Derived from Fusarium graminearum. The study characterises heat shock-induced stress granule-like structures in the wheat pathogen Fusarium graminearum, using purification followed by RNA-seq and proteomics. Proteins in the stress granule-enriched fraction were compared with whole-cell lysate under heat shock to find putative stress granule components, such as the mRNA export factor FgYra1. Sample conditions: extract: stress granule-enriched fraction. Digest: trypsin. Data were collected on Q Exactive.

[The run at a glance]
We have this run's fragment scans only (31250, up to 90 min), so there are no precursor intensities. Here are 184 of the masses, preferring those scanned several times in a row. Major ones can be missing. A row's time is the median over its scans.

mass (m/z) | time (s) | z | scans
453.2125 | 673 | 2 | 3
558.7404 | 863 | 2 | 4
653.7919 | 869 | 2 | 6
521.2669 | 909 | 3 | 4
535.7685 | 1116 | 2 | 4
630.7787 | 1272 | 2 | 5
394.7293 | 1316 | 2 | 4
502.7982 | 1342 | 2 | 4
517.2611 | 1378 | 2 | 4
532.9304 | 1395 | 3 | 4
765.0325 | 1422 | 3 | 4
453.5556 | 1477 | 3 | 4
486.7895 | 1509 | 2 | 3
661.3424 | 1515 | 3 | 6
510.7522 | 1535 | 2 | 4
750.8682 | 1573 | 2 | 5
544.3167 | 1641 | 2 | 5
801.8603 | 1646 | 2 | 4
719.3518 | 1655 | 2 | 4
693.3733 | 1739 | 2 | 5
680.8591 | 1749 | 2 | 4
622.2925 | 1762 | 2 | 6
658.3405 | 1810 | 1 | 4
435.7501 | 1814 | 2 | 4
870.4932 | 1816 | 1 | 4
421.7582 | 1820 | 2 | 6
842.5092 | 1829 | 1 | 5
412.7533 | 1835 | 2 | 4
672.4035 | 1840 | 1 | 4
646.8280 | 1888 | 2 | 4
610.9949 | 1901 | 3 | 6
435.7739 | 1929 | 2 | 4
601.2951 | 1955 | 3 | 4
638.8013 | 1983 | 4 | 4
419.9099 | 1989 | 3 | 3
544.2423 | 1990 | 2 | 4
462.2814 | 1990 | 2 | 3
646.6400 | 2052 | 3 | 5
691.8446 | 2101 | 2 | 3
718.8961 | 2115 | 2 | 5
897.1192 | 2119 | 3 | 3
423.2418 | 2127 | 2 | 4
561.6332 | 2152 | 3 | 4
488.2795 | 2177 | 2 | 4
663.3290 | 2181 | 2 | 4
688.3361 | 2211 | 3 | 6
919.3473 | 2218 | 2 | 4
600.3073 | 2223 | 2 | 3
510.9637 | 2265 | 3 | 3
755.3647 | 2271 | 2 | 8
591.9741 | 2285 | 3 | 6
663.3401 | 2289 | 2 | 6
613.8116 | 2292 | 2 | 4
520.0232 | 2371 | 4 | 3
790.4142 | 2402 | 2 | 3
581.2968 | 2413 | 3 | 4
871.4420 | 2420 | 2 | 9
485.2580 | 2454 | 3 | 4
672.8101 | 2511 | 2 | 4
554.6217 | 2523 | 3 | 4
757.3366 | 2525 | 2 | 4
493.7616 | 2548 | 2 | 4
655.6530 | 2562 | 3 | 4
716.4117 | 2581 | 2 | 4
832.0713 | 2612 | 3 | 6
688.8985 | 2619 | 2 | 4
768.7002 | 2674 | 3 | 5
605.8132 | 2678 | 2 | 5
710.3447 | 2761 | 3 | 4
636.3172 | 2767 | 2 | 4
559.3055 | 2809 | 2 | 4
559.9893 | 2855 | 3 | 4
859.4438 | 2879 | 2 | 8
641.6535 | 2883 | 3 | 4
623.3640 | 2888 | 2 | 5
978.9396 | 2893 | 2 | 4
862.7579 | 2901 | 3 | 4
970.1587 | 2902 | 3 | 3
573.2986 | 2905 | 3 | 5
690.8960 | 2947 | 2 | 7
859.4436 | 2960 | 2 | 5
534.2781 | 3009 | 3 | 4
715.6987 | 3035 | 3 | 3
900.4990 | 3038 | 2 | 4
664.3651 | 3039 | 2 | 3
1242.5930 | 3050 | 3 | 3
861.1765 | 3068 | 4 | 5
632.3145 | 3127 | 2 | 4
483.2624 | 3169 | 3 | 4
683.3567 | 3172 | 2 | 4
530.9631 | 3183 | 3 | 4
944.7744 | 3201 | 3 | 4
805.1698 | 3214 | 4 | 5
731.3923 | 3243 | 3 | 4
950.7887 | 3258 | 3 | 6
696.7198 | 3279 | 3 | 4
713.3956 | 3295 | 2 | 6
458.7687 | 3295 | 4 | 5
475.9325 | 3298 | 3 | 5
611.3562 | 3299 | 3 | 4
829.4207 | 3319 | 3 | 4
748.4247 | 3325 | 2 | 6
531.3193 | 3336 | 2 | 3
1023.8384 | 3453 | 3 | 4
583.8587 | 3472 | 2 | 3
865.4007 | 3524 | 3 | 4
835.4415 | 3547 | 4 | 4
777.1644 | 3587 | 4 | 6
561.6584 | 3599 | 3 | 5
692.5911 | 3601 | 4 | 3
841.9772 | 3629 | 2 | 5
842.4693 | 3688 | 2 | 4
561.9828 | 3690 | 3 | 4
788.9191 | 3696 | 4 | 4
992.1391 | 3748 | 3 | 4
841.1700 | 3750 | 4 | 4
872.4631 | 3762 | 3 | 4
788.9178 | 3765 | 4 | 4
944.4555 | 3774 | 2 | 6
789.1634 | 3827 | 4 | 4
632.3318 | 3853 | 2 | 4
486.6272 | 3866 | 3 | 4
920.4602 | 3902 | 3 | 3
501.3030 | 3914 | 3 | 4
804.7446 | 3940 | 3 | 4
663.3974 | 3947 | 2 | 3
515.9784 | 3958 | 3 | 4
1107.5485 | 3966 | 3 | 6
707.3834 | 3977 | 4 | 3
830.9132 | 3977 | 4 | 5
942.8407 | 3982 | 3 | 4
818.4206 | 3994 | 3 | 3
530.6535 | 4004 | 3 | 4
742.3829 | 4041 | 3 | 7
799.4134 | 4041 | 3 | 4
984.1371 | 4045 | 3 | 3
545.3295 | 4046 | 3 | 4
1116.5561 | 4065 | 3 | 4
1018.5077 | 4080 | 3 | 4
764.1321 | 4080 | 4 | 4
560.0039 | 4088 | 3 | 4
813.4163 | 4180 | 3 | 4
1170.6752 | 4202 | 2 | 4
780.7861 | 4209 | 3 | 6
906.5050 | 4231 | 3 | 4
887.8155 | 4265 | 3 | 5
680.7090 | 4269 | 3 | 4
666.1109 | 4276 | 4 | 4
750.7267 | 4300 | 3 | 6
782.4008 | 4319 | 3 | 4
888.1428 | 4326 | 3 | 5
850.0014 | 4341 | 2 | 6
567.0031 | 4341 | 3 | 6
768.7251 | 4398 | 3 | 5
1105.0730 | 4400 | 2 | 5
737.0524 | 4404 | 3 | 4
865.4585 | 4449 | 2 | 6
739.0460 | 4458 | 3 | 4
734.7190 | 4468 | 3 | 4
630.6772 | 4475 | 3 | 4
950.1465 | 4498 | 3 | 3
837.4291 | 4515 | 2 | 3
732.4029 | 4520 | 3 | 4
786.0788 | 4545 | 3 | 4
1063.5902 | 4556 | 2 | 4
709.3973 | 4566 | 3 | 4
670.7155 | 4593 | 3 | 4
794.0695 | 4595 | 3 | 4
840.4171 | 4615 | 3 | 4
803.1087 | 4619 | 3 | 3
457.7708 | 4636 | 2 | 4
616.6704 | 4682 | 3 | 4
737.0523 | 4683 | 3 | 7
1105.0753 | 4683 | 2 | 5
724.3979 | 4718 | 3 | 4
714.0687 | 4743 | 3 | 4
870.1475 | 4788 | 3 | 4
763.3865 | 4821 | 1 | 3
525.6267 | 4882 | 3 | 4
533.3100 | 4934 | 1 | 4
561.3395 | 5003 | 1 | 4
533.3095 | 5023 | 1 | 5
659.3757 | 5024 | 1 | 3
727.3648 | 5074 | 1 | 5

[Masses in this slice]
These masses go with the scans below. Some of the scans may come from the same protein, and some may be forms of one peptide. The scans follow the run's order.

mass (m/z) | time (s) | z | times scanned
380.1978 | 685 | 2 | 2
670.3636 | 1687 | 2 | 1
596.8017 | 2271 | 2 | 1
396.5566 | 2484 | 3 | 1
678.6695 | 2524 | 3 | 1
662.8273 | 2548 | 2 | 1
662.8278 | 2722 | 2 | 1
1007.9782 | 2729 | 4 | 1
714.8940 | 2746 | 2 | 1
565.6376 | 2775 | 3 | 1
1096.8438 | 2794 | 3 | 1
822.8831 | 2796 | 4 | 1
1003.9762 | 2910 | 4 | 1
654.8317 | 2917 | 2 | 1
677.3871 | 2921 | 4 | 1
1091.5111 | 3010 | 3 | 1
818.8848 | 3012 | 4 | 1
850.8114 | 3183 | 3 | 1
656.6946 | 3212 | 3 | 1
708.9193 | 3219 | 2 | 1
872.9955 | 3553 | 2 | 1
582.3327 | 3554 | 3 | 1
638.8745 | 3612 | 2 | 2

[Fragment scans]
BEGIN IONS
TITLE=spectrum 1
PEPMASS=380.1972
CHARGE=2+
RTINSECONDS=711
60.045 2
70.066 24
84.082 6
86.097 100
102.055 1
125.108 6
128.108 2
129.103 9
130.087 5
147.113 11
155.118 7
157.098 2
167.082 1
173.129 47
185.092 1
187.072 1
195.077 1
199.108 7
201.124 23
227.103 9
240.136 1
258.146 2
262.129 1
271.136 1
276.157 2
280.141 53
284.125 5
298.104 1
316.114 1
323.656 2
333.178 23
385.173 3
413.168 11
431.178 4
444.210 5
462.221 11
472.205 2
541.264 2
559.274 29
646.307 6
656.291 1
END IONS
Candidate: LSPEGEK - 0.99
Annotation: 60.045 = imm. S; 70.066 = imm. P; 84.082 = imm. K-NH3; 86.097 = imm. L/I; 102.055 = imm. E; 129.103 = y1-H2O; 130.087 = y1-NH3; 147.113 = y1; 157.098 = internal SP-CO; 167.082 = internal SP-H2O; 173.129 = a2; 185.092 = internal SP; 187.072 = internal EG; 199.108 = internal PE-CO; 201.124 = b2; 227.103 = internal PE; 258.146 = y2-H2O; 271.136 = y5-H2O++; 276.157 = y2; 280.141 = y5++; 284.125 = internal PEG; 298.104 = internal EGE-H2O; 316.114 = internal EGE; 323.656 = y6++; 333.178 = y3; 413.168 = internal PEGE; 444.210 = y4-H2O; 462.221 = y4; 541.264 = y5-H2O; 559.274 = y5; 646.307 = y6

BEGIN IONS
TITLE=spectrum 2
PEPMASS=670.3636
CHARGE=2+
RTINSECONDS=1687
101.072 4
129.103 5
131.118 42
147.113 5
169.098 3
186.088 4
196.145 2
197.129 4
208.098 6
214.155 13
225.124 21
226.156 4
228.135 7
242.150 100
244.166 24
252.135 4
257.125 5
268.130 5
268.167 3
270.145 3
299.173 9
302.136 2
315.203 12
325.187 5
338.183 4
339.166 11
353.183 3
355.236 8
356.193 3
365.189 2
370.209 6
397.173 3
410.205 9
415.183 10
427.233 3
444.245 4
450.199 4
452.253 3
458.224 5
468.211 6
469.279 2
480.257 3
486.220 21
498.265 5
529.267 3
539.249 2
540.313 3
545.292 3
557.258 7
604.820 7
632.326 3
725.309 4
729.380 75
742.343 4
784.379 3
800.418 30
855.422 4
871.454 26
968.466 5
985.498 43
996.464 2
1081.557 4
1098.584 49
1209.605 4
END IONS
Candidate: IQINAAPSTEAPK - 0.99
Annotation: 101.072 = imm. Q; 129.103 = y1-H2O; 147.113 = y1; 169.098 = internal AP; 186.088 = internal NA; 214.155 = a2; 225.124 = b2-NH3; 226.156 = y2-H2O; 228.135 = internal IN; 242.150 = b2; 244.166 = y2; 257.125 = internal NAA; 299.173 = internal INA; 302.136 = internal TEA; 315.203 = y3; 355.236 = b3; 356.193 = internal QIN; 365.189 = y7++; 370.209 = internal INAA; 415.183 = internal PSTE; 427.233 = internal QINA; 444.245 = y4; 452.253 = b4-NH3; 469.279 = b4; 486.220 = internal PSTEA; 540.313 = b5; 545.292 = y5; 604.820 = y12-H2O++; 632.326 = y6; 729.380 = y7; 800.418 = y8; 871.454 = y9; 968.466 = y10-NH3; 985.498 = y10; 1081.557 = y11-NH3; 1098.584 = y11; 1209.605 = y12-NH3

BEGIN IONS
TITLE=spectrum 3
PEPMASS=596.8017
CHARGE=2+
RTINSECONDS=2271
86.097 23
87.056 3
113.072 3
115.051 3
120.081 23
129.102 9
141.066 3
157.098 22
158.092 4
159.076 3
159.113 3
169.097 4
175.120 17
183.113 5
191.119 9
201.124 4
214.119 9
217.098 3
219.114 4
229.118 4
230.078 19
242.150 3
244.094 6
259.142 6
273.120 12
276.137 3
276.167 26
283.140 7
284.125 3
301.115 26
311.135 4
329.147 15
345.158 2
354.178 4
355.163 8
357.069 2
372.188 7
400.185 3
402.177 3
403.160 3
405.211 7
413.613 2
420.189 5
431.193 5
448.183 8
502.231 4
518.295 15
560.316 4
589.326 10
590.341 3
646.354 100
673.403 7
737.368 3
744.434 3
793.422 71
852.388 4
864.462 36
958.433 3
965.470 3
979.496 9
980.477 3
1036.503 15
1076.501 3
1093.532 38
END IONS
Candidate: VGGDAFGALETR - 0.99
Annotation: 86.097 = imm. L/I; 87.056 = internal GG-CO; 115.051 = internal GG; 120.081 = imm. F; 129.102 = a2; 157.098 = b2; 158.092 = y1-NH3; 175.120 = y1; 191.119 = internal AF-CO; 214.119 = b3; 219.114 = internal AF; 230.078 = internal GGD; 242.150 = internal GAL; 244.094 = internal GDA; 259.142 = y2-NH3; 276.137 = internal AFG; 276.167 = y2; 301.115 = internal GGDA; 311.135 = b4-H2O; 329.147 = b4; 372.188 = a5; 400.185 = b5; 405.211 = y3; 518.295 = y4; 646.354 = y6; 793.422 = y7; 864.462 = y8; 979.496 = y9; 1036.503 = y10; 1076.501 = y11-NH3; 1093.532 = y11

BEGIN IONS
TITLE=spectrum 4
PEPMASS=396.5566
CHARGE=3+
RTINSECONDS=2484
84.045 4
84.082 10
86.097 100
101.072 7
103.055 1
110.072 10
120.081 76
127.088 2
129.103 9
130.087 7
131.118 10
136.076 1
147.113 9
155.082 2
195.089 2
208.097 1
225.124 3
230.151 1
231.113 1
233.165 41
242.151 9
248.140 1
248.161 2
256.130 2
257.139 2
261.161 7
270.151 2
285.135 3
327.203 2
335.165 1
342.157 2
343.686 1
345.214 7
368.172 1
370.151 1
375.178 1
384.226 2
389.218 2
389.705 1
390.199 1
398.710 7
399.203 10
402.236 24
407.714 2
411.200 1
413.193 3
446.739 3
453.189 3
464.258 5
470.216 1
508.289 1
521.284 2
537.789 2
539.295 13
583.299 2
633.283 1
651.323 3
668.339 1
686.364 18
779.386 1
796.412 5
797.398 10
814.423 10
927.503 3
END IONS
Candidate: LFLQFHGPTK - 0.99
Annotation: 84.045 = imm. Q-NH3; 84.082 = imm. K-NH3; 86.097 = imm. L/I; 101.072 = imm. Q; 110.072 = imm. H; 120.081 = imm. F; 127.088 = internal GP-CO; 129.103 = y1-H2O; 130.087 = y1-NH3; 147.113 = y1; 155.082 = internal GP; 195.089 = internal HG; 230.151 = y2-H2O; 233.165 = a2; 242.151 = internal LQ; 248.161 = y2; 256.130 = internal GPT; 257.139 = internal FH-CO; 261.161 = b2; 270.151 = y5++; 285.135 = internal FH; 327.203 = y3-H2O; 342.157 = internal FHG; 343.686 = y6++; 345.214 = y3; 384.226 = y4-H2O; 389.218 = internal FLQ; 398.710 = y7-H2O++; 399.203 = y7-NH3++; 402.236 = y4; 407.714 = y7++; 413.193 = internal QFH; 464.258 = y8++; 470.216 = internal QFHG; 521.284 = b9++; 537.789 = y9++; 539.295 = y5; 686.364 = y6; 796.412 = y7-H2O; 797.398 = y7-NH3; 814.423 = y7; 927.503 = y8

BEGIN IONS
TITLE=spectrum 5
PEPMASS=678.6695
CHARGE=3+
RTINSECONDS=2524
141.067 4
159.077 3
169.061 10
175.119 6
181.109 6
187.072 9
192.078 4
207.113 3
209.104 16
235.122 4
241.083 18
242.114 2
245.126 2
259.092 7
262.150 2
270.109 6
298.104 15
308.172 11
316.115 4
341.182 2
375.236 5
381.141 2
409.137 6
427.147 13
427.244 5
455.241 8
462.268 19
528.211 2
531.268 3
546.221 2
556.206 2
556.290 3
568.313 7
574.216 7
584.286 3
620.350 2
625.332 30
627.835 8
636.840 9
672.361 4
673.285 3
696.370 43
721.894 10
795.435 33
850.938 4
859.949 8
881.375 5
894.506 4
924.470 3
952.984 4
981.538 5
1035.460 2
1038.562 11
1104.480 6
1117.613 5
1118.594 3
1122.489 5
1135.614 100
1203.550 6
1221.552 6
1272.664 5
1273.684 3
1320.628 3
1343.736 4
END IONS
Candidate: EGEEFVAHPGSVVAYSISR - 0.99
Annotation: 159.077 = a2; 169.061 = b2-H2O; 175.119 = y1; 181.109 = internal AH-CO; 187.072 = b2; 209.104 = internal AH; 235.122 = internal HP; 241.083 = internal EE-H2O; 242.114 = internal PGS; 245.126 = y2-NH3; 259.092 = internal EE; 262.150 = y2; 298.104 = b3-H2O; 308.172 = internal VAH; 316.115 = b3; 341.182 = internal PGSV; 375.236 = y3; 427.147 = b4-H2O; 455.241 = internal FVAH; 462.268 = y4; 568.313 = y11++; 574.216 = b5-H2O; 625.332 = y5; 627.835 = y12-H2O++; 636.840 = y12++; 672.361 = y13++; 673.285 = b6-H2O; 696.370 = y6; 721.894 = y14++; 795.435 = y7; 850.938 = y16-H2O++; 859.949 = y16++; 881.375 = b8-H2O; 894.506 = y8; 924.470 = y17++; 952.984 = y18++; 981.538 = y9; 1035.460 = b10-H2O; 1038.562 = y10; 1117.613 = y11-H2O; 1118.594 = y11-NH3; 1122.489 = b11-H2O; 1135.614 = y11; 1221.552 = b12-H2O; 1272.664 = y12; 1320.628 = b13-H2O

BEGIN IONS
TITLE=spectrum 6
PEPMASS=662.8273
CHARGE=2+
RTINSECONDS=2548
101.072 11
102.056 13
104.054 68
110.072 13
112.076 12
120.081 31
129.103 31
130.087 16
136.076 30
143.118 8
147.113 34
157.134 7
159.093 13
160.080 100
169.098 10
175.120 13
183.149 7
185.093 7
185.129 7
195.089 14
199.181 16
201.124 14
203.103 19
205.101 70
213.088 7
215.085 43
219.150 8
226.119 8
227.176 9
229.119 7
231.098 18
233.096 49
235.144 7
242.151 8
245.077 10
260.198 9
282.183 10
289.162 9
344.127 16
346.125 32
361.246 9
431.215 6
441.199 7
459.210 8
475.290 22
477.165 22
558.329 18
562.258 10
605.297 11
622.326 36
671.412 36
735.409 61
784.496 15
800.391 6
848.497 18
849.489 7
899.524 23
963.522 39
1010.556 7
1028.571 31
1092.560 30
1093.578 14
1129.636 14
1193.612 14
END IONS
Candidate: MTEDILM[Oxidation]NTLK - 0.99
Annotation: 102.056 = imm. E; 104.054 = imm. M; 129.103 = y1-H2O; 130.087 = y1-NH3; 147.113 = y1; 199.181 = internal IL-CO; 201.124 = internal DI-CO; 203.103 = internal TE-CO; 205.101 = a2; 213.088 = internal TE-H2O; 215.085 = b2-H2O; 227.176 = internal IL; 229.119 = internal DI; 231.098 = internal TE; 233.096 = b2; 245.077 = internal ED; 260.198 = y2; 344.127 = b3-H2O; 346.125 = internal TED; 361.246 = y3; 459.210 = internal TEDI; 475.290 = y4; 477.165 = b4; 558.329 = y5-CH4SO; 605.297 = y5-NH3; 622.326 = y5; 671.412 = y6-CH4SO; 735.409 = y6; 784.496 = y7-CH4SO; 848.497 = y7; 899.524 = y8-CH4SO; 963.522 = y8; 1028.571 = y9-CH4SO; 1092.560 = y9; 1193.612 = y10

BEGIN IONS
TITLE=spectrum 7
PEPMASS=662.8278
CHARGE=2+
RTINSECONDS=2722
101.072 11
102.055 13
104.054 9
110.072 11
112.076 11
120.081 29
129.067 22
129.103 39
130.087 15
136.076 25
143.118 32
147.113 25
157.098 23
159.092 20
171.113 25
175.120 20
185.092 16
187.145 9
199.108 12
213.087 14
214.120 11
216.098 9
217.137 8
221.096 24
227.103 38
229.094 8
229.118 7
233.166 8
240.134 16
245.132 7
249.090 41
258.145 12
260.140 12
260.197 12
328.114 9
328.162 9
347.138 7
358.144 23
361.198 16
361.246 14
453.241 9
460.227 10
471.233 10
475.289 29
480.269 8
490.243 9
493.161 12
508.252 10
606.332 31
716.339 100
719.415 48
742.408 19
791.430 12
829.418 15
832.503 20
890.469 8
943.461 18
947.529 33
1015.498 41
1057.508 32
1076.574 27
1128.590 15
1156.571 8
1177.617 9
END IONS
The same precursor as scan 6, but 3 min later. A modification may sit on another residue here, which would move the fragments between the two sites. The peaks in common include that scan's y1, y2, y3 and y4.
Candidate: M[Oxidation]TEDILMNTLK - 0.99
Annotation: 102.055 = imm. E; 104.054 = imm. M; 129.103 = y1-H2O; 130.087 = y1-NH3; 147.113 = y1; 185.092 = b2-CH4SO; 221.096 = a2; 249.090 = b2; 260.197 = y2; 347.138 = internal MNT; 361.246 = y3; 460.227 = internal LMNT; 475.289 = y4; 493.161 = b4; 606.332 = y5; 719.415 = y6; 832.503 = y7; 947.529 = y8; 1076.574 = y9; 1177.617 = y10

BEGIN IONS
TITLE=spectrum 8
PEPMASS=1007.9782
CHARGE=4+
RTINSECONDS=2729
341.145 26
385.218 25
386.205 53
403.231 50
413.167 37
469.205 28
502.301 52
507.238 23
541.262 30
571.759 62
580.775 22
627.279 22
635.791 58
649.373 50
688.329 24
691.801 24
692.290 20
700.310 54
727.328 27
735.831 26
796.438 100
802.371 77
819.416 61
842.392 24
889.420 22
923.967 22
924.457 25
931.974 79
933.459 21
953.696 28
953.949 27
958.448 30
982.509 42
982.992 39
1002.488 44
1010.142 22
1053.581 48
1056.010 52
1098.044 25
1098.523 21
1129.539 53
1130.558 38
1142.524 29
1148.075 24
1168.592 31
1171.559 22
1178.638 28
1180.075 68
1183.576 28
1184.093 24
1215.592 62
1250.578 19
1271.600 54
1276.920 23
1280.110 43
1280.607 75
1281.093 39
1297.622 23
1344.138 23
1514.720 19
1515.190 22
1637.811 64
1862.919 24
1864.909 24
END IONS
Candidate: LSPEGEKFNPNEQEATFM[Oxidation]TPQPDKEDGTVFFVQQK - 0.99
Annotation: 341.145 = internal PNE; 385.218 = y3-H2O; 386.205 = y3-NH3; 403.231 = y3; 413.167 = internal PEGE; 469.205 = internal PNEQ; 502.301 = y4; 541.262 = b10-H2O++; 649.373 = y5; 688.329 = internal PEGEKF; 727.328 = b13-NH3++; 796.438 = y6; 819.416 = y14++; 931.974 = y16++; 982.509 = y17++; 1002.488 = b9; 1053.581 = y9; 1056.010 = y18++; 1129.539 = y19++; 1148.075 = y20-CH4SO++; 1168.592 = y10; 1171.559 = y20-NH3++; 1180.075 = y20++; 1215.592 = y21++; 1271.600 = y22-NH3++; 1276.920 = y33+++; 1280.110 = y22++; 1280.607 = y11-NH3; 1297.622 = y11; 1344.138 = y23++; 1637.811 = y14; 1862.919 = y16

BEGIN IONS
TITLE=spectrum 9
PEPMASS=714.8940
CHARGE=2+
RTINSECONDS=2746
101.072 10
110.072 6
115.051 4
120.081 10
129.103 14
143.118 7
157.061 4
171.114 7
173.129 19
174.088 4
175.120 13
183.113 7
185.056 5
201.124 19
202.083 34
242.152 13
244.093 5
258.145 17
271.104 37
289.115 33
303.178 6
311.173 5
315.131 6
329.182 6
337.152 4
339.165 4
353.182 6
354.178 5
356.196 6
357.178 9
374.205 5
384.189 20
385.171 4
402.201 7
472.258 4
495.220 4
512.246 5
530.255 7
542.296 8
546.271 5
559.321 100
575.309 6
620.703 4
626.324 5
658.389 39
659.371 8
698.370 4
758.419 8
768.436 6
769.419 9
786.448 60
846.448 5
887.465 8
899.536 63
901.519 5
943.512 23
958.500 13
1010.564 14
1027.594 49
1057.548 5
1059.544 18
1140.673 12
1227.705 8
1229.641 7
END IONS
Candidate: SNSLQLQVPSLSR - 0.99
Annotation: 101.072 = imm. Q; 173.129 = internal SL-CO; 174.088 = a2; 175.120 = y1; 183.113 = internal SL-H2O; 185.056 = b2-NH3; 201.124 = internal SL; 202.083 = b2; 242.152 = internal LQ; 271.104 = b3-H2O; 289.115 = b3; 311.173 = internal SLQ-H2O; 329.182 = internal SLQ; 374.205 = a4; 384.189 = b4-H2O; 385.171 = b4-NH3; 402.201 = b4; 512.246 = b5-H2O; 530.255 = b5; 542.296 = y5-NH3; 559.321 = y5; 626.324 = b6-NH3; 658.389 = y6; 768.436 = y7-H2O; 769.419 = y7-NH3; 786.448 = y7; 899.536 = y8; 1010.564 = y9-NH3; 1027.594 = y9; 1140.673 = y10; 1227.705 = y11

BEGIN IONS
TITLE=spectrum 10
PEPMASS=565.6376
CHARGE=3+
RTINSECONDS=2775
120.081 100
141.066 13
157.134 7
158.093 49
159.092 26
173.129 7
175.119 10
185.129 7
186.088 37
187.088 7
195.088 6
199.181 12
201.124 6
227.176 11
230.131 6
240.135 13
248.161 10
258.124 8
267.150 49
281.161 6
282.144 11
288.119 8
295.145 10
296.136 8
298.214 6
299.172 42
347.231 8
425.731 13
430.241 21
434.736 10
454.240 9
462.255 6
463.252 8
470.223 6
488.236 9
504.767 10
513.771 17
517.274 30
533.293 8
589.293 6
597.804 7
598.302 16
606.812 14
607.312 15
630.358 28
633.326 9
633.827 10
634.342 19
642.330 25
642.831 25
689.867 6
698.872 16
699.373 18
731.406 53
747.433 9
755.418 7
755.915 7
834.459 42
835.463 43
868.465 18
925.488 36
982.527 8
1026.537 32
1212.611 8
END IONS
Candidate: NALLAWTGHTLSPSAR - 0.99
Annotation: 157.134 = internal AL-CO; 158.093 = a2; 159.092 = imm. W; 173.129 = internal LS-CO; 175.119 = y1; 185.129 = internal AL; 186.088 = b2; 195.088 = internal GH; 199.181 = internal LL-CO; 201.124 = internal LS; 227.176 = internal LL; 230.131 = internal AW-CO; 258.124 = internal AW; 281.161 = b3-H2O; 282.144 = b3-NH3; 296.136 = internal TGH; 298.214 = internal ALL; 299.172 = b3; 425.731 = y8-H2O++; 430.241 = y4; 434.736 = y8++; 454.240 = y9-H2O++; 463.252 = y9++; 504.767 = y10-H2O++; 513.771 = y10++; 517.274 = y5; 597.804 = y11-H2O++; 598.302 = y11-NH3++; 606.812 = y11++; 607.312 = y11++ 13C; 630.358 = y6; 642.330 = y12++; 642.831 = y12++ 13C; 689.867 = y13-H2O++; 698.872 = y13++; 699.373 = y13++ 13C; 731.406 = y7; 755.418 = y14++; 755.915 = y14++ 13C; 868.465 = y8; 925.488 = y9; 1026.537 = y10; 1212.611 = y11

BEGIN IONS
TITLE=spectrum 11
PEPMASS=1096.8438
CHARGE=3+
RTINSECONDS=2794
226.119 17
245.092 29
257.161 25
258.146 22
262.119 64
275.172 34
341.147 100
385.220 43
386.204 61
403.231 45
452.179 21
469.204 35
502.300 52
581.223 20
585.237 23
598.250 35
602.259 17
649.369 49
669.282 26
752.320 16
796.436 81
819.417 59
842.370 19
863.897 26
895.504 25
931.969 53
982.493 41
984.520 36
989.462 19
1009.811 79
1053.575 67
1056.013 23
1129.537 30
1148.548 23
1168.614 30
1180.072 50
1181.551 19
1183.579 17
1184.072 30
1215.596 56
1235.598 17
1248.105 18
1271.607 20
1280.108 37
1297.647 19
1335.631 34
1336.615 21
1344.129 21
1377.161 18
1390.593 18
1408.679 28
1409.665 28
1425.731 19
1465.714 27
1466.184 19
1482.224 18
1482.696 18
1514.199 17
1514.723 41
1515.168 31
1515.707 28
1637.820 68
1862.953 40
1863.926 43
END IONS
Against scan 8, the neutral mass is about 740.37 Da lighter. The peaks in common include that scan's y16++, y17++, y18++, y19++, y20++, y21++, y22++ and y23++. Shifted by that mass: scan 8's b9 to 262.119 (b2 here).
Candidate: FNPNEQEATFM[Oxidation]TPQPDKEDGTVFFVQQK - 0.99
Annotation: 226.119 = internal PQ; 245.092 = b2-NH3; 257.161 = y2-H2O; 258.146 = y2-NH3; 262.119 = b2; 275.172 = y2; 341.147 = internal PNE; 385.220 = y3-H2O; 386.204 = y3-NH3; 403.231 = y3; 469.204 = internal PNEQ; 502.300 = y4; 585.237 = b5-NH3; 598.250 = internal PNEQE; 602.259 = b5; 649.369 = y5; 669.282 = internal PNEQEA; 796.436 = y6; 819.417 = y14++; 895.504 = y7; 931.969 = y16++; 982.493 = y17++; 1009.811 = y26+++; 1053.575 = y9; 1056.013 = y18++; 1129.537 = y19++; 1168.614 = y10; 1180.072 = y20++; 1215.596 = y21++; 1248.105 = y22-CH4SO++; 1271.607 = y22-NH3++; 1280.108 = y22++; 1297.647 = y11; 1335.631 = y23-NH3++; 1344.129 = y23++; 1408.679 = y24++; 1425.731 = y12; 1514.199 = y26++; 1637.820 = y14; 1862.953 = y16

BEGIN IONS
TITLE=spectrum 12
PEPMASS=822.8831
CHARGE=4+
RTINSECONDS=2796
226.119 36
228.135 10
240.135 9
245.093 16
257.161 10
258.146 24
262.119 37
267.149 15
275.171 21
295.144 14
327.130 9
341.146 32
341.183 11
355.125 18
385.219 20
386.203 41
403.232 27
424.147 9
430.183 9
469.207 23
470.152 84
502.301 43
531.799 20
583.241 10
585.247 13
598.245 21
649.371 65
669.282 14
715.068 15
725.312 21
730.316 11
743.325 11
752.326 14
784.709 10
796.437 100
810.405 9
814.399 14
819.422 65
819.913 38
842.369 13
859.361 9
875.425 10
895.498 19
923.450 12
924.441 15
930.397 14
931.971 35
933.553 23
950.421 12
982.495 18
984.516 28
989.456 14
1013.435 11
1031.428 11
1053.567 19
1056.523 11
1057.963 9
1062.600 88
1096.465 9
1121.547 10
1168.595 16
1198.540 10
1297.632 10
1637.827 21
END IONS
Same neutral mass as scan 11, at another charge and at about the same time. Recurring here: scan 11's y7, y9, y10, y11, y14, y14++, y16++ and y17++.
Candidate: FNPNEQEATFM[Oxidation]TPQPDKEDGTVFFVQQK - 0.99
Annotation: 226.119 = internal PQ; 228.135 = internal VQ; 245.093 = b2-NH3; 257.161 = y2-H2O; 258.146 = y2-NH3; 262.119 = b2; 267.149 = internal FF-CO; 275.171 = y2; 295.144 = internal FF; 341.146 = internal PNE; 341.183 = internal PDK; 385.219 = y3-H2O; 386.203 = y3-NH3; 403.232 = y3; 469.207 = internal PNEQ; 502.301 = y4; 598.245 = internal PNEQE; 649.371 = y5; 669.282 = internal PNEQEA; 730.316 = b6; 796.437 = y6; 810.405 = y14-H2O++; 819.422 = y14++; 859.361 = b7; 895.498 = y7; 923.450 = y16-NH3++; 930.397 = b8; 931.971 = y16++; 982.495 = y17++; 1013.435 = b9-H2O; 1031.428 = b9; 1053.567 = y9; 1168.595 = y10; 1297.632 = y11; 1637.827 = y14

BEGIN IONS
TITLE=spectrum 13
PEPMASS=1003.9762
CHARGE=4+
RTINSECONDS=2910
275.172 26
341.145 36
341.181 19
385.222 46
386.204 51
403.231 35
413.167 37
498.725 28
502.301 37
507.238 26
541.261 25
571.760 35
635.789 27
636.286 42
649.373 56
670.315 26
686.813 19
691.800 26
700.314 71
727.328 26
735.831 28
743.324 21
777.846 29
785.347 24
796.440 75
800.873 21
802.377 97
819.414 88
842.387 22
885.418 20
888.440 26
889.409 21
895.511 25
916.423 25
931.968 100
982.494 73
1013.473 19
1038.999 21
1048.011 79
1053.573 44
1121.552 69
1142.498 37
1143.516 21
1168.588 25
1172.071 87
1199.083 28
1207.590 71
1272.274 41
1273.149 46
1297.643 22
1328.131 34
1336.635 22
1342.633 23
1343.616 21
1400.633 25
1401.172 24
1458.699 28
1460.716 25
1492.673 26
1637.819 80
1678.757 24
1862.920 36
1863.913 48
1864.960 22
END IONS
Compared with scan 8, this peptide measures about 16.01 Da lighter. Recurring here: scan 8's y9, y10, y11, y14, y14++, y16, y16++ and y17++. Shifted by that mass, divided by the ion's charge: scan 8's y18++ to 1048.011, y19++ to 1121.552, y20++ to 1172.071, y21++ to 1207.590.
Candidate: LSPEGEKFNPNEQEATFMTPQPDKEDGTVFFVQQK - 0.99
Annotation: 275.172 = y2; 341.145 = internal PNE; 341.181 = internal PDK; 385.222 = y3-H2O; 386.204 = y3-NH3; 403.231 = y3; 413.167 = internal PEGE; 502.301 = y4; 541.261 = internal PEGEK; 649.373 = y5; 727.328 = b13-NH3++; 796.440 = y6; 819.414 = y14++; 888.440 = b8; 895.511 = y7; 931.968 = y16++; 982.494 = y17++; 1038.999 = y18-H2O++; 1048.011 = y18++; 1053.573 = y9; 1121.552 = y19++; 1168.588 = y10; 1172.071 = y20++; 1199.083 = y21-NH3++; 1207.590 = y21++; 1297.643 = y11; 1342.633 = b12; 1637.819 = y14; 1862.920 = y16; 1863.913 = y16 13C

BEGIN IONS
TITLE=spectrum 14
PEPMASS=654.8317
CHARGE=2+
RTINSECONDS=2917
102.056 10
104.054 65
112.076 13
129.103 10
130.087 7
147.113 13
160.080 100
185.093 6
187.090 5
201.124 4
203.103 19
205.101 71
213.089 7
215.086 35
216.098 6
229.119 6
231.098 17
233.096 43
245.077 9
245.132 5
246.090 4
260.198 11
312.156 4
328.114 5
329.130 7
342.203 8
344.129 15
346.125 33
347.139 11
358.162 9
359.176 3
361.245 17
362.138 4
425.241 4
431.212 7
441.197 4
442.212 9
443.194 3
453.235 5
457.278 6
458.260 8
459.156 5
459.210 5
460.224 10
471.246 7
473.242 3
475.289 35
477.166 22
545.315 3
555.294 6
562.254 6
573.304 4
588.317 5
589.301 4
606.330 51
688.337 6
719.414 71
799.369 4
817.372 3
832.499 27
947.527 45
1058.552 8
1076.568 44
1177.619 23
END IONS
Against scan 6, the neutral mass is about 15.99 Da lighter. Shared peaks include that scan's b2, b4, y1, y2, y3 and y4. Moved by the same mass: that scan's y5 to 606.330, y6 to 719.414, y7 to 832.499, y8 to 947.527, y9 to 1076.568.
Candidate: MTEDILMNTLK - 0.99
Annotation: 102.056 = imm. E; 104.054 = imm. M; 129.103 = y1-H2O; 130.087 = y1-NH3; 147.113 = y1; 201.124 = internal DI-CO; 203.103 = internal TE-CO; 205.101 = a2; 213.089 = internal TE-H2O; 215.086 = b2-H2O; 216.098 = internal NT; 229.119 = internal DI; 231.098 = internal TE; 233.096 = b2; 245.077 = internal ED; 245.132 = internal LM; 246.090 = internal MN; 260.198 = y2; 328.114 = internal TED-H2O; 329.130 = internal MNT-H2O; 342.203 = internal DIL; 344.129 = b3-H2O; 346.125 = internal TED; 347.139 = internal MNT; 358.162 = internal EDI; 359.176 = internal LMN; 361.245 = y3; 362.138 = b3; 457.278 = y4-H2O; 458.260 = y4-NH3; 459.156 = b4-H2O; 459.210 = internal TEDI; 460.224 = internal LMNT; 471.246 = internal EDIL; 473.242 = internal DILM; 475.289 = y4; 477.166 = b4; 588.317 = y5-H2O; 606.330 = y5; 719.414 = y6; 832.499 = y7; 947.527 = y8; 1058.552 = y9-H2O; 1076.568 = y9; 1177.619 = y10

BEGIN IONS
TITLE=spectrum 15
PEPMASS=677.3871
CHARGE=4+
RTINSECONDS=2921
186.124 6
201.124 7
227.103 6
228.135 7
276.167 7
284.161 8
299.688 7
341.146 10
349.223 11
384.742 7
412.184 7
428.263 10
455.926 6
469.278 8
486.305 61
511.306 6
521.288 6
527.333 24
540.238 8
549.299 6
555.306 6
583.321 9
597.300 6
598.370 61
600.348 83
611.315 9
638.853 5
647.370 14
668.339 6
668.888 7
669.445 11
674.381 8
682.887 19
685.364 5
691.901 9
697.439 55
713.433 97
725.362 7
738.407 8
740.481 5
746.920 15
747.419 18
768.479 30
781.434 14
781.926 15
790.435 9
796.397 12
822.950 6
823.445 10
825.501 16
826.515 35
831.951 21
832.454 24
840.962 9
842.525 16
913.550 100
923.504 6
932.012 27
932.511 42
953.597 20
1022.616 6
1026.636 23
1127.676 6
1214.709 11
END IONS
Candidate: RGTLVAVAGKPENAQSTLSILNPITR - 0.99
Annotation: 186.124 = y3-H2O++; 201.124 = internal LS; 227.103 = internal PE; 228.135 = internal LN; 276.167 = y2; 299.688 = b6++; 341.146 = internal PEN; 349.223 = b7++; 384.742 = b8++; 412.184 = internal PENA; 428.263 = b4; 469.278 = y4-NH3; 486.305 = y4; 527.333 = b5; 583.321 = y5-NH3; 598.370 = b6; 600.348 = y5; 638.853 = b13-NH3++; 647.370 = b13++; 669.445 = a7; 674.381 = b14-NH3++; 682.887 = b14++; 697.439 = b7; 713.433 = y6; 738.407 = b15-NH3++; 740.481 = a8; 746.920 = b15++; 747.419 = b15++ 13C; 768.479 = b8; 781.434 = b16-H2O++; 781.926 = b16-NH3++; 790.435 = b16++; 825.501 = b9; 826.515 = y7; 831.951 = b17-H2O++; 832.454 = b17-H2O++ 13C; 840.962 = b17++; 913.550 = y8; 932.012 = b19-H2O++; 932.511 = b19-NH3++; 953.597 = b10; 1026.636 = y9; 1127.676 = y10; 1214.709 = y11

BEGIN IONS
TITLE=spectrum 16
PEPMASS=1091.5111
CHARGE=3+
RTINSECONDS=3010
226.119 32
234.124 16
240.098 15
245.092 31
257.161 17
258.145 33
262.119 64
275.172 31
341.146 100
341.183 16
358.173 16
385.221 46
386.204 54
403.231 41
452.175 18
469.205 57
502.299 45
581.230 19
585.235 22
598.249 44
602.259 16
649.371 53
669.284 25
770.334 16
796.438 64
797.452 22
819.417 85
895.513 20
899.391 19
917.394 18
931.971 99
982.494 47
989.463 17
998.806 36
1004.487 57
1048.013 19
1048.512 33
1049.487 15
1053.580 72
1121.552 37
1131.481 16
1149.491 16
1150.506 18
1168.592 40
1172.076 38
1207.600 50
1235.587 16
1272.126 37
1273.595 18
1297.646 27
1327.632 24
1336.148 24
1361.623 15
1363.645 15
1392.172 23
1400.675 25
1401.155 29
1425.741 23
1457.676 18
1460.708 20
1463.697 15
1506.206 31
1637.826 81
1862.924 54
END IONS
Against scan 12, the neutral mass is about 15.99 Da lighter. The peaks in common include scan 12's y7, y9, y10, y11, y14, y14++, y16++ and y17++.
Candidate: FNPNEQEATFMTPQPDKEDGTVFFVQQK - 0.99
Annotation: 226.119 = internal PQ; 234.124 = a2; 245.092 = b2-NH3; 257.161 = y2-H2O; 258.145 = y2-NH3; 262.119 = b2; 275.172 = y2; 341.146 = internal PNE; 341.183 = internal PDK; 385.221 = y3-H2O; 386.204 = y3-NH3; 403.231 = y3; 469.205 = internal PNEQ; 502.299 = y4; 585.235 = b5-NH3; 598.249 = internal PNEQE; 602.259 = b5; 649.371 = y5; 669.284 = internal PNEQEA; 796.438 = y6; 819.417 = y14++; 895.513 = y7; 931.971 = y16++; 982.494 = y17++; 1048.013 = y18++; 1048.512 = y18++ 13C; 1053.580 = y9; 1121.552 = y19++; 1168.592 = y10; 1172.076 = y20++; 1207.600 = y21++; 1272.126 = y22++; 1297.646 = y11; 1327.632 = y23-NH3++; 1336.148 = y23++; 1392.172 = y24-NH3++; 1400.675 = y24++; 1425.741 = y12; 1457.676 = y25++; 1506.206 = y26++; 1637.826 = y14; 1862.924 = y16

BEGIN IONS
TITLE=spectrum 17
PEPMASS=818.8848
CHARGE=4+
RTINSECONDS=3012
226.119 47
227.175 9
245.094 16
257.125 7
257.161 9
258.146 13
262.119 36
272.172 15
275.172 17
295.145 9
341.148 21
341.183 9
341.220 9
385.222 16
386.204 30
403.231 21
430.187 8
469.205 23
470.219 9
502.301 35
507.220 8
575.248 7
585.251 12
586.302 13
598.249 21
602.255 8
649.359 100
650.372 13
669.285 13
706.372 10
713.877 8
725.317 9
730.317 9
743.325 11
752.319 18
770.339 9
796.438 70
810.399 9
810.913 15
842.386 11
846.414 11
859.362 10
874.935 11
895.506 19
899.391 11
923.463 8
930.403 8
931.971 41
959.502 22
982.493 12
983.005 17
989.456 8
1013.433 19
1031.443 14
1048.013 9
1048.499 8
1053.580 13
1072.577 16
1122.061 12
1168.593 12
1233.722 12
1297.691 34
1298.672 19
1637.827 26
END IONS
The same neutral mass as scan 16, at another charge and at about the same time. Recurring here: scan 16's y6, y7, y9, y10, y14, y16++, y17++ and y18++.
Candidate: FNPNEQEATFMTPQPDKEDGTVFFVQQK - 0.99
Annotation: 226.119 = internal PQ; 245.094 = b2-NH3; 257.125 = internal QQ; 257.161 = y2-H2O; 258.146 = y2-NH3; 262.119 = b2; 275.172 = y2; 295.145 = internal FF; 341.148 = internal PNE; 341.183 = internal PDK; 385.222 = y3-H2O; 386.204 = y3-NH3; 403.231 = y3; 469.205 = internal PNEQ; 502.301 = y4; 585.251 = internal PDKED; 598.249 = internal PNEQE; 602.255 = b5; 669.285 = internal PNEQEA; 730.317 = b6; 796.438 = y6; 859.362 = b7; 874.935 = y15-NH3++; 895.506 = y7; 923.463 = y16-NH3++; 930.403 = b8; 931.971 = y16++; 982.493 = y17++; 1013.433 = b9-H2O; 1031.443 = b9; 1048.013 = y18++; 1053.580 = y9; 1168.593 = y10; 1637.827 = y14

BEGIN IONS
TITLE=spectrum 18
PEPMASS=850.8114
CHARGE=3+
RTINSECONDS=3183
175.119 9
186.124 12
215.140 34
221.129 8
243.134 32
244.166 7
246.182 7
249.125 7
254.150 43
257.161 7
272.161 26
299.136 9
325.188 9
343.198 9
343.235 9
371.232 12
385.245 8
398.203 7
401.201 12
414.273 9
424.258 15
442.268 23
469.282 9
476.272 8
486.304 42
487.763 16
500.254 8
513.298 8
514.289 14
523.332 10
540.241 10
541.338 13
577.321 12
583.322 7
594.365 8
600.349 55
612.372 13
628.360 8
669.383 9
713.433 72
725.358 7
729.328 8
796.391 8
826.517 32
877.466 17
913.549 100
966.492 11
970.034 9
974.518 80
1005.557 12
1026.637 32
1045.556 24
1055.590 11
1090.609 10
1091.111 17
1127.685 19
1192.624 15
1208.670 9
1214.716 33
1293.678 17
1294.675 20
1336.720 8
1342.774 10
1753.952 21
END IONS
Against scan 15, this peptide measures about 156.11 Da lighter. Recurring here: scan 15's y4, y5, y6, y7, y8, y9, y10 and y11. Shifted by that mass: that scan's b4 to 272.161 (b3 here), b5 to 371.232 (b4 here), b6 to 442.268 (b5 here), b7 to 541.338 (b6 here), b8 to 612.372 (b7 here).
Candidate: GTLVAVAGKPENAQSTLSILNPITR - 0.99
Annotation: 175.119 = y1; 186.124 = y3-H2O++; 215.140 = internal TL; 244.166 = a3; 254.150 = b3-H2O; 257.161 = internal AGK; 272.161 = b3; 325.188 = internal LNP; 343.235 = a4; 371.232 = b4; 385.245 = internal TLVA; 414.273 = a5; 424.258 = b5-H2O; 442.268 = b5; 469.282 = y4-NH3; 486.304 = y4; 523.332 = b6-H2O; 540.241 = internal PENAQ; 541.338 = b6; 583.322 = y5-NH3; 594.365 = b7-H2O; 600.349 = y5; 612.372 = b7; 713.433 = y6; 826.517 = y7; 913.549 = y8; 970.034 = y18++; 1005.557 = y19++; 1026.637 = y9; 1090.609 = y21++; 1091.111 = y21++ 13C; 1127.685 = y10; 1208.670 = b13; 1214.716 = y11; 1336.720 = b14; 1342.774 = y12; 1753.952 = y16

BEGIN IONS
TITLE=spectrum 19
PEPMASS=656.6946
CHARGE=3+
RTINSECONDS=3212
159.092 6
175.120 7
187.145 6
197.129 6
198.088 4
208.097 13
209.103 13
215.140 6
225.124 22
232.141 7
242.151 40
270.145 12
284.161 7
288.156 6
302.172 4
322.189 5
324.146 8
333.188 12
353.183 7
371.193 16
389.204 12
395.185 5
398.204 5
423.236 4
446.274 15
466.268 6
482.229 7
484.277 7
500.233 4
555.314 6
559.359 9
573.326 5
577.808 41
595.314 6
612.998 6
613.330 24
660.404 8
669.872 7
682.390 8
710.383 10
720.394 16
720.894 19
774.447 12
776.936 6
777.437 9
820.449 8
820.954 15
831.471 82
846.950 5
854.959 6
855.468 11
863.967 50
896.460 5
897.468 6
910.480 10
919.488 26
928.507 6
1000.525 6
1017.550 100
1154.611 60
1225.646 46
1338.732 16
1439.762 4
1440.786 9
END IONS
Candidate: IQSSLTLAHWGNTLLTGR - 0.99
Annotation: 159.092 = imm. W; 175.120 = y1; 187.145 = internal LT-CO; 197.129 = internal LT-H2O; 209.103 = internal AH; 215.140 = internal LT; 225.124 = b2-NH3; 232.141 = y2; 242.151 = b2; 270.145 = internal SSL-H2O; 284.161 = internal SLT-H2O; 288.156 = internal SSL; 302.172 = internal SLT; 322.189 = internal LAH; 324.146 = internal HW; 333.188 = y3; 389.204 = internal SSLT; 395.185 = internal AHW; 398.204 = b4-H2O; 423.236 = internal TLAH; 446.274 = y4; 559.359 = y5; 577.808 = y10++; 613.330 = y11++; 660.404 = y6; 669.872 = y12++; 720.394 = y13++; 720.894 = y13++ 13C; 774.447 = y7; 776.936 = y14++; 777.437 = y14++ 13C; 820.449 = y15++; 820.954 = y15++ 13C; 831.471 = y8; 854.959 = y16-H2O++; 855.468 = y16-H2O++ 13C; 863.967 = y16++; 919.488 = y17-NH3++; 1000.525 = y9-NH3; 1017.550 = y9; 1154.611 = y10; 1225.646 = y11; 1338.732 = y12

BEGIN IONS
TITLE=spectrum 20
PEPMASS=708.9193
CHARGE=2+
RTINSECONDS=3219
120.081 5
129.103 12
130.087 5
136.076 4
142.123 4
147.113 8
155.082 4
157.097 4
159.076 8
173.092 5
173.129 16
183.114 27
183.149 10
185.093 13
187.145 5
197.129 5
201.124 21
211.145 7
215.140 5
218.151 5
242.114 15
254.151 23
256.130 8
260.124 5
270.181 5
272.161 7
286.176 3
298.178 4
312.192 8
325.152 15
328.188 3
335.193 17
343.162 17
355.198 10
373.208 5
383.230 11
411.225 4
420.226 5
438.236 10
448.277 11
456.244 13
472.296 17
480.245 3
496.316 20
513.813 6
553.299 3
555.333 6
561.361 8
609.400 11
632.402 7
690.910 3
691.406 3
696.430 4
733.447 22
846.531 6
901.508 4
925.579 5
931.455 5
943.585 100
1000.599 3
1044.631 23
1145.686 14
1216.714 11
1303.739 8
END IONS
Candidate: ISATTPITALISTK - 0.99
Annotation: 129.103 = y1-H2O; 130.087 = y1-NH3; 147.113 = y1; 155.082 = internal AT-H2O; 159.076 = internal SA; 173.092 = internal AT; 173.129 = a2; 183.114 = b2-H2O; 183.149 = internal PI-CO; 187.145 = internal IT-CO; 197.129 = internal IT-H2O; 201.124 = b2; 211.145 = internal PI; 215.140 = internal IT; 242.114 = internal SAT-H2O; 254.151 = b3-H2O; 260.124 = internal SAT; 272.161 = b3; 286.176 = internal ITA; 312.192 = internal TPI; 335.193 = y3; 355.198 = b4-H2O; 373.208 = b4; 383.230 = internal PITA; 448.277 = y4; 456.244 = b5-H2O; 472.296 = y9++; 496.316 = internal PITAL; 513.813 = y10-H2O++; 553.299 = b6-H2O; 561.361 = y5; 609.400 = internal PITALI; 632.402 = y6; 733.447 = y7; 846.531 = y8; 925.579 = y9-H2O; 943.585 = y9; 1044.631 = y10; 1145.686 = y11; 1216.714 = y12; 1303.739 = y13

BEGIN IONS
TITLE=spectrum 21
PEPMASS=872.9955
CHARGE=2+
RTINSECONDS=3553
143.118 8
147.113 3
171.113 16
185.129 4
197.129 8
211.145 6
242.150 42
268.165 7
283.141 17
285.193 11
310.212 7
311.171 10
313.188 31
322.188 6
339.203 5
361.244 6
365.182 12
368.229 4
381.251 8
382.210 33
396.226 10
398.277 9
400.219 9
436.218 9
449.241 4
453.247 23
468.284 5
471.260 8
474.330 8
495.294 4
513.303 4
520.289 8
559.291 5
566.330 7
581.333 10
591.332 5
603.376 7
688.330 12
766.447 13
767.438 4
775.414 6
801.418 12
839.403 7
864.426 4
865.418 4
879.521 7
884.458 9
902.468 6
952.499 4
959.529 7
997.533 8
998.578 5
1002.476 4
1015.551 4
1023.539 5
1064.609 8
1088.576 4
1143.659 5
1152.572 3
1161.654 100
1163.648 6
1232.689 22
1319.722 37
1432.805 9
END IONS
Candidate: GLAALSAPGQIYELTLK - 0.99
Annotation: 143.118 = a2; 147.113 = y1; 171.113 = b2; 185.129 = internal LA; 242.150 = b3; 283.141 = internal PGQ; 285.193 = a4; 313.188 = b4; 361.244 = y3; 396.226 = internal PGQI; 474.330 = y4; 495.294 = b6-H2O; 513.303 = b6; 559.291 = internal PGQIY; 566.330 = b7-H2O; 581.333 = y10++; 603.376 = y5; 688.330 = internal PGQIYE; 879.521 = y7; 1064.609 = y9; 1161.654 = y10; 1232.689 = y11; 1319.722 = y12; 1432.805 = y13

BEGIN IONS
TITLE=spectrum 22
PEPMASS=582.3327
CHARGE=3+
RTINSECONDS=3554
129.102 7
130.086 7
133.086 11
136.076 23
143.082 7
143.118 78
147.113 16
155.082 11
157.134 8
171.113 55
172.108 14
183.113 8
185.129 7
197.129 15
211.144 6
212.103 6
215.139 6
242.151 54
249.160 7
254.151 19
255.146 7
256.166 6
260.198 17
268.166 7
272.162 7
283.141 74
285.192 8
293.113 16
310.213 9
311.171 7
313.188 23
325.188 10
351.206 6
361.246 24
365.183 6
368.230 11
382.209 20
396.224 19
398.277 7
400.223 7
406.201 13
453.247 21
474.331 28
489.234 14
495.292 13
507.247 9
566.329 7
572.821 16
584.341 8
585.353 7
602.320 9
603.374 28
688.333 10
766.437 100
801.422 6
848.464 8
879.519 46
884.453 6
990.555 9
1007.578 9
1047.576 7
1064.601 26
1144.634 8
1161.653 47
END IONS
Same neutral mass as scan 21, at another charge and at about the same time. The peaks in common include that scan's b4, y1, y3, y4, y5, y7, y9 and y10.
Candidate: GLAALSAPGQIYELTLK - 0.98
Annotation: 129.102 = y1-H2O; 130.086 = y1-NH3; 136.076 = imm. Y; 143.082 = internal AA; 143.118 = a2; 147.113 = y1; 155.082 = internal PG; 157.134 = internal LA-CO; 171.113 = b2; 185.129 = internal LA; 197.129 = internal LT-H2O; 215.139 = internal LT; 242.151 = b3; 254.151 = internal ALS-H2O; 256.166 = internal LAA; 260.198 = y2; 272.162 = internal ALS; 283.141 = internal PGQ; 285.192 = a4; 293.113 = internal YE; 313.188 = b4; 361.246 = y3; 396.224 = internal PGQI; 406.201 = internal IYE; 474.331 = y4; 495.292 = b6-H2O; 507.247 = internal YELT; 566.329 = b7-H2O; 572.821 = y10-NH3++; 584.341 = b7; 603.374 = y5; 688.333 = internal PGQIYE; 766.437 = y6; 848.464 = b10-H2O; 879.519 = y7; 990.555 = y8-NH3; 1007.578 = y8; 1047.576 = y9-NH3; 1064.601 = y9; 1144.634 = y10-NH3; 1161.653 = y10

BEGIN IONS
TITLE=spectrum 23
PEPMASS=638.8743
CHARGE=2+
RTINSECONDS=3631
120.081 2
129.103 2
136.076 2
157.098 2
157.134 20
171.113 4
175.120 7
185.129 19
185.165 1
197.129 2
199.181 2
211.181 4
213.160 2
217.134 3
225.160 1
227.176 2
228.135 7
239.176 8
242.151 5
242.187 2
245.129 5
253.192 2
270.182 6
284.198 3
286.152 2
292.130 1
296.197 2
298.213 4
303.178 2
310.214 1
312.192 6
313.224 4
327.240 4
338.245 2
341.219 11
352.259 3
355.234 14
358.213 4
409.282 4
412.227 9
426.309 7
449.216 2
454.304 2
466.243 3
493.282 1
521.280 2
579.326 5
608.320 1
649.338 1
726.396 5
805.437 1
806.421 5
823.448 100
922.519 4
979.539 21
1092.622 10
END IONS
Candidate: ALLGVPFLYQR - 0.99
Annotation: 120.081 = imm. F; 129.103 = internal GV-CO; 136.076 = imm. Y; 157.098 = internal GV; 157.134 = a2; 171.113 = internal LG; 175.120 = y1; 185.129 = b2; 197.129 = internal VP; 199.181 = internal LL-CO; 217.134 = internal PF-CO; 227.176 = internal LL; 245.129 = internal PF; 270.182 = internal LGV; 284.198 = internal LLG; 286.152 = y2-NH3; 292.130 = internal YQ; 298.213 = b3; 303.178 = y2; 327.240 = a4; 355.234 = b4; 358.213 = internal PFL; 412.227 = y6++; 426.309 = a5; 449.216 = y3-NH3; 454.304 = b5; 466.243 = y3; 521.280 = internal PFLY; 579.326 = y4; 649.338 = internal PFLYQ; 726.396 = y5; 806.421 = y6-NH3; 823.448 = y6; 922.519 = y7; 979.539 = y8; 1092.622 = y9

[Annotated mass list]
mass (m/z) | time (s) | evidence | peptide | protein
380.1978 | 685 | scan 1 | LSPEGEK | GrpE protein homolog (I1R9Y8)
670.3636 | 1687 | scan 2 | IQINAAPSTEAPK | Altered inheritance of mitochondria protein 24, mitochondrial (A0A2H3G1E1)
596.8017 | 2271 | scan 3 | VGGDAFGALETR | Altered inheritance of mitochondria protein 24, mitochondrial (A0A2H3G1E1)
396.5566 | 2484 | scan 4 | LFLQFHGPTK | Altered inheritance of mitochondria protein 24, mitochondrial (A0A2H3G1E1)
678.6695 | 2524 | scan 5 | EGEEFVAHPGSVVAYSISR | Altered inheritance of mitochondria protein 24, mitochondrial (A0A2H3G1E1)
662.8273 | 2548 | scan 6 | MTEDILM[Oxidation]NTLK | GrpE protein homolog (I1R9Y8)
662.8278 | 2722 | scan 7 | M[Oxidation]TEDILMNTLK | GrpE protein homolog (I1R9Y8)
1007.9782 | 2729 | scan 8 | LSPEGEKFNPNEQEATFM[Oxidation]TPQPDKEDGTVFFVQQK | GrpE protein homolog (I1R9Y8)
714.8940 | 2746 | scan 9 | SNSLQLQVPSLSR | Altered inheritance of mitochondria protein 24, mitochondrial (A0A2H3G1E1)
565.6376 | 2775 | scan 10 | NALLAWTGHTLSPSAR | Altered inheritance of mitochondria protein 24, mitochondrial (A0A2H3G1E1)
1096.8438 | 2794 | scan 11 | FNPNEQEATFM[Oxidation]TPQPDKEDGTVFFVQQK | GrpE protein homolog (I1R9Y8)
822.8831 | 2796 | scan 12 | FNPNEQEATFM[Oxidation]TPQPDKEDGTVFFVQQK | GrpE protein homolog (I1R9Y8)
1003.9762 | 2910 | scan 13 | LSPEGEKFNPNEQEATFMTPQPDKEDGTVFFVQQK | GrpE protein homolog (I1R9Y8)
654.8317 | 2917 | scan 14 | MTEDILMNTLK | GrpE protein homolog (I1R9Y8)
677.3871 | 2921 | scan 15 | RGTLVAVAGKPENAQSTLSILNPITR | Altered inheritance of mitochondria protein 24, mitochondrial (A0A2H3G1E1)
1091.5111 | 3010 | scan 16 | FNPNEQEATFMTPQPDKEDGTVFFVQQK | GrpE protein homolog (I1R9Y8)
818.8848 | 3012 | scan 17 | FNPNEQEATFMTPQPDKEDGTVFFVQQK | GrpE protein homolog (I1R9Y8)
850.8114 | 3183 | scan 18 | GTLVAVAGKPENAQSTLSILNPITR | Altered inheritance of mitochondria protein 24, mitochondrial (A0A2H3G1E1)
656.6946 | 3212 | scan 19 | IQSSLTLAHWGNTLLTGR | Altered inheritance of mitochondria protein 24, mitochondrial (A0A2H3G1E1)
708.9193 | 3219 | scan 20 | ISATTPITALISTK | Altered inheritance of mitochondria protein 24, mitochondrial (A0A2H3G1E1)
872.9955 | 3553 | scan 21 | GLAALSAPGQIYELTLK | Altered inheritance of mitochondria protein 24, mitochondrial (A0A2H3G1E1)
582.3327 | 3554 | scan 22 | GLAALSAPGQIYELTLK | Altered inheritance of mitochondria protein 24, mitochondrial (A0A2H3G1E1)
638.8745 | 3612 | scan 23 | ALLGVPFLYQR | Altered inheritance of mitochondria protein 24, mitochondrial (A0A2H3G1E1)

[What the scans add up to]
- Scans 1, 6, 7, 8, 11, 12, 13, 14, 16 and 17: 4 peptides of GrpE protein homolog (FG00305.1, I1R9Y8, Gibberella zeae). These scans cover residues 173-183 and 190-224 of its 244 residues.
- Scans 2, 3, 4, 5, 9, 10, 15, 18, 19, 20, 21, 22 and 23: 12 peptides of Altered inheritance of mitochondria protein 24, mitochondrial (FUG_LOCUS356327, A0A2H3G1E1, Gibberella zeae). These scans cover residues 32-56, 87-137, 160-229, 239-251 and 291-300 of its 392 residues.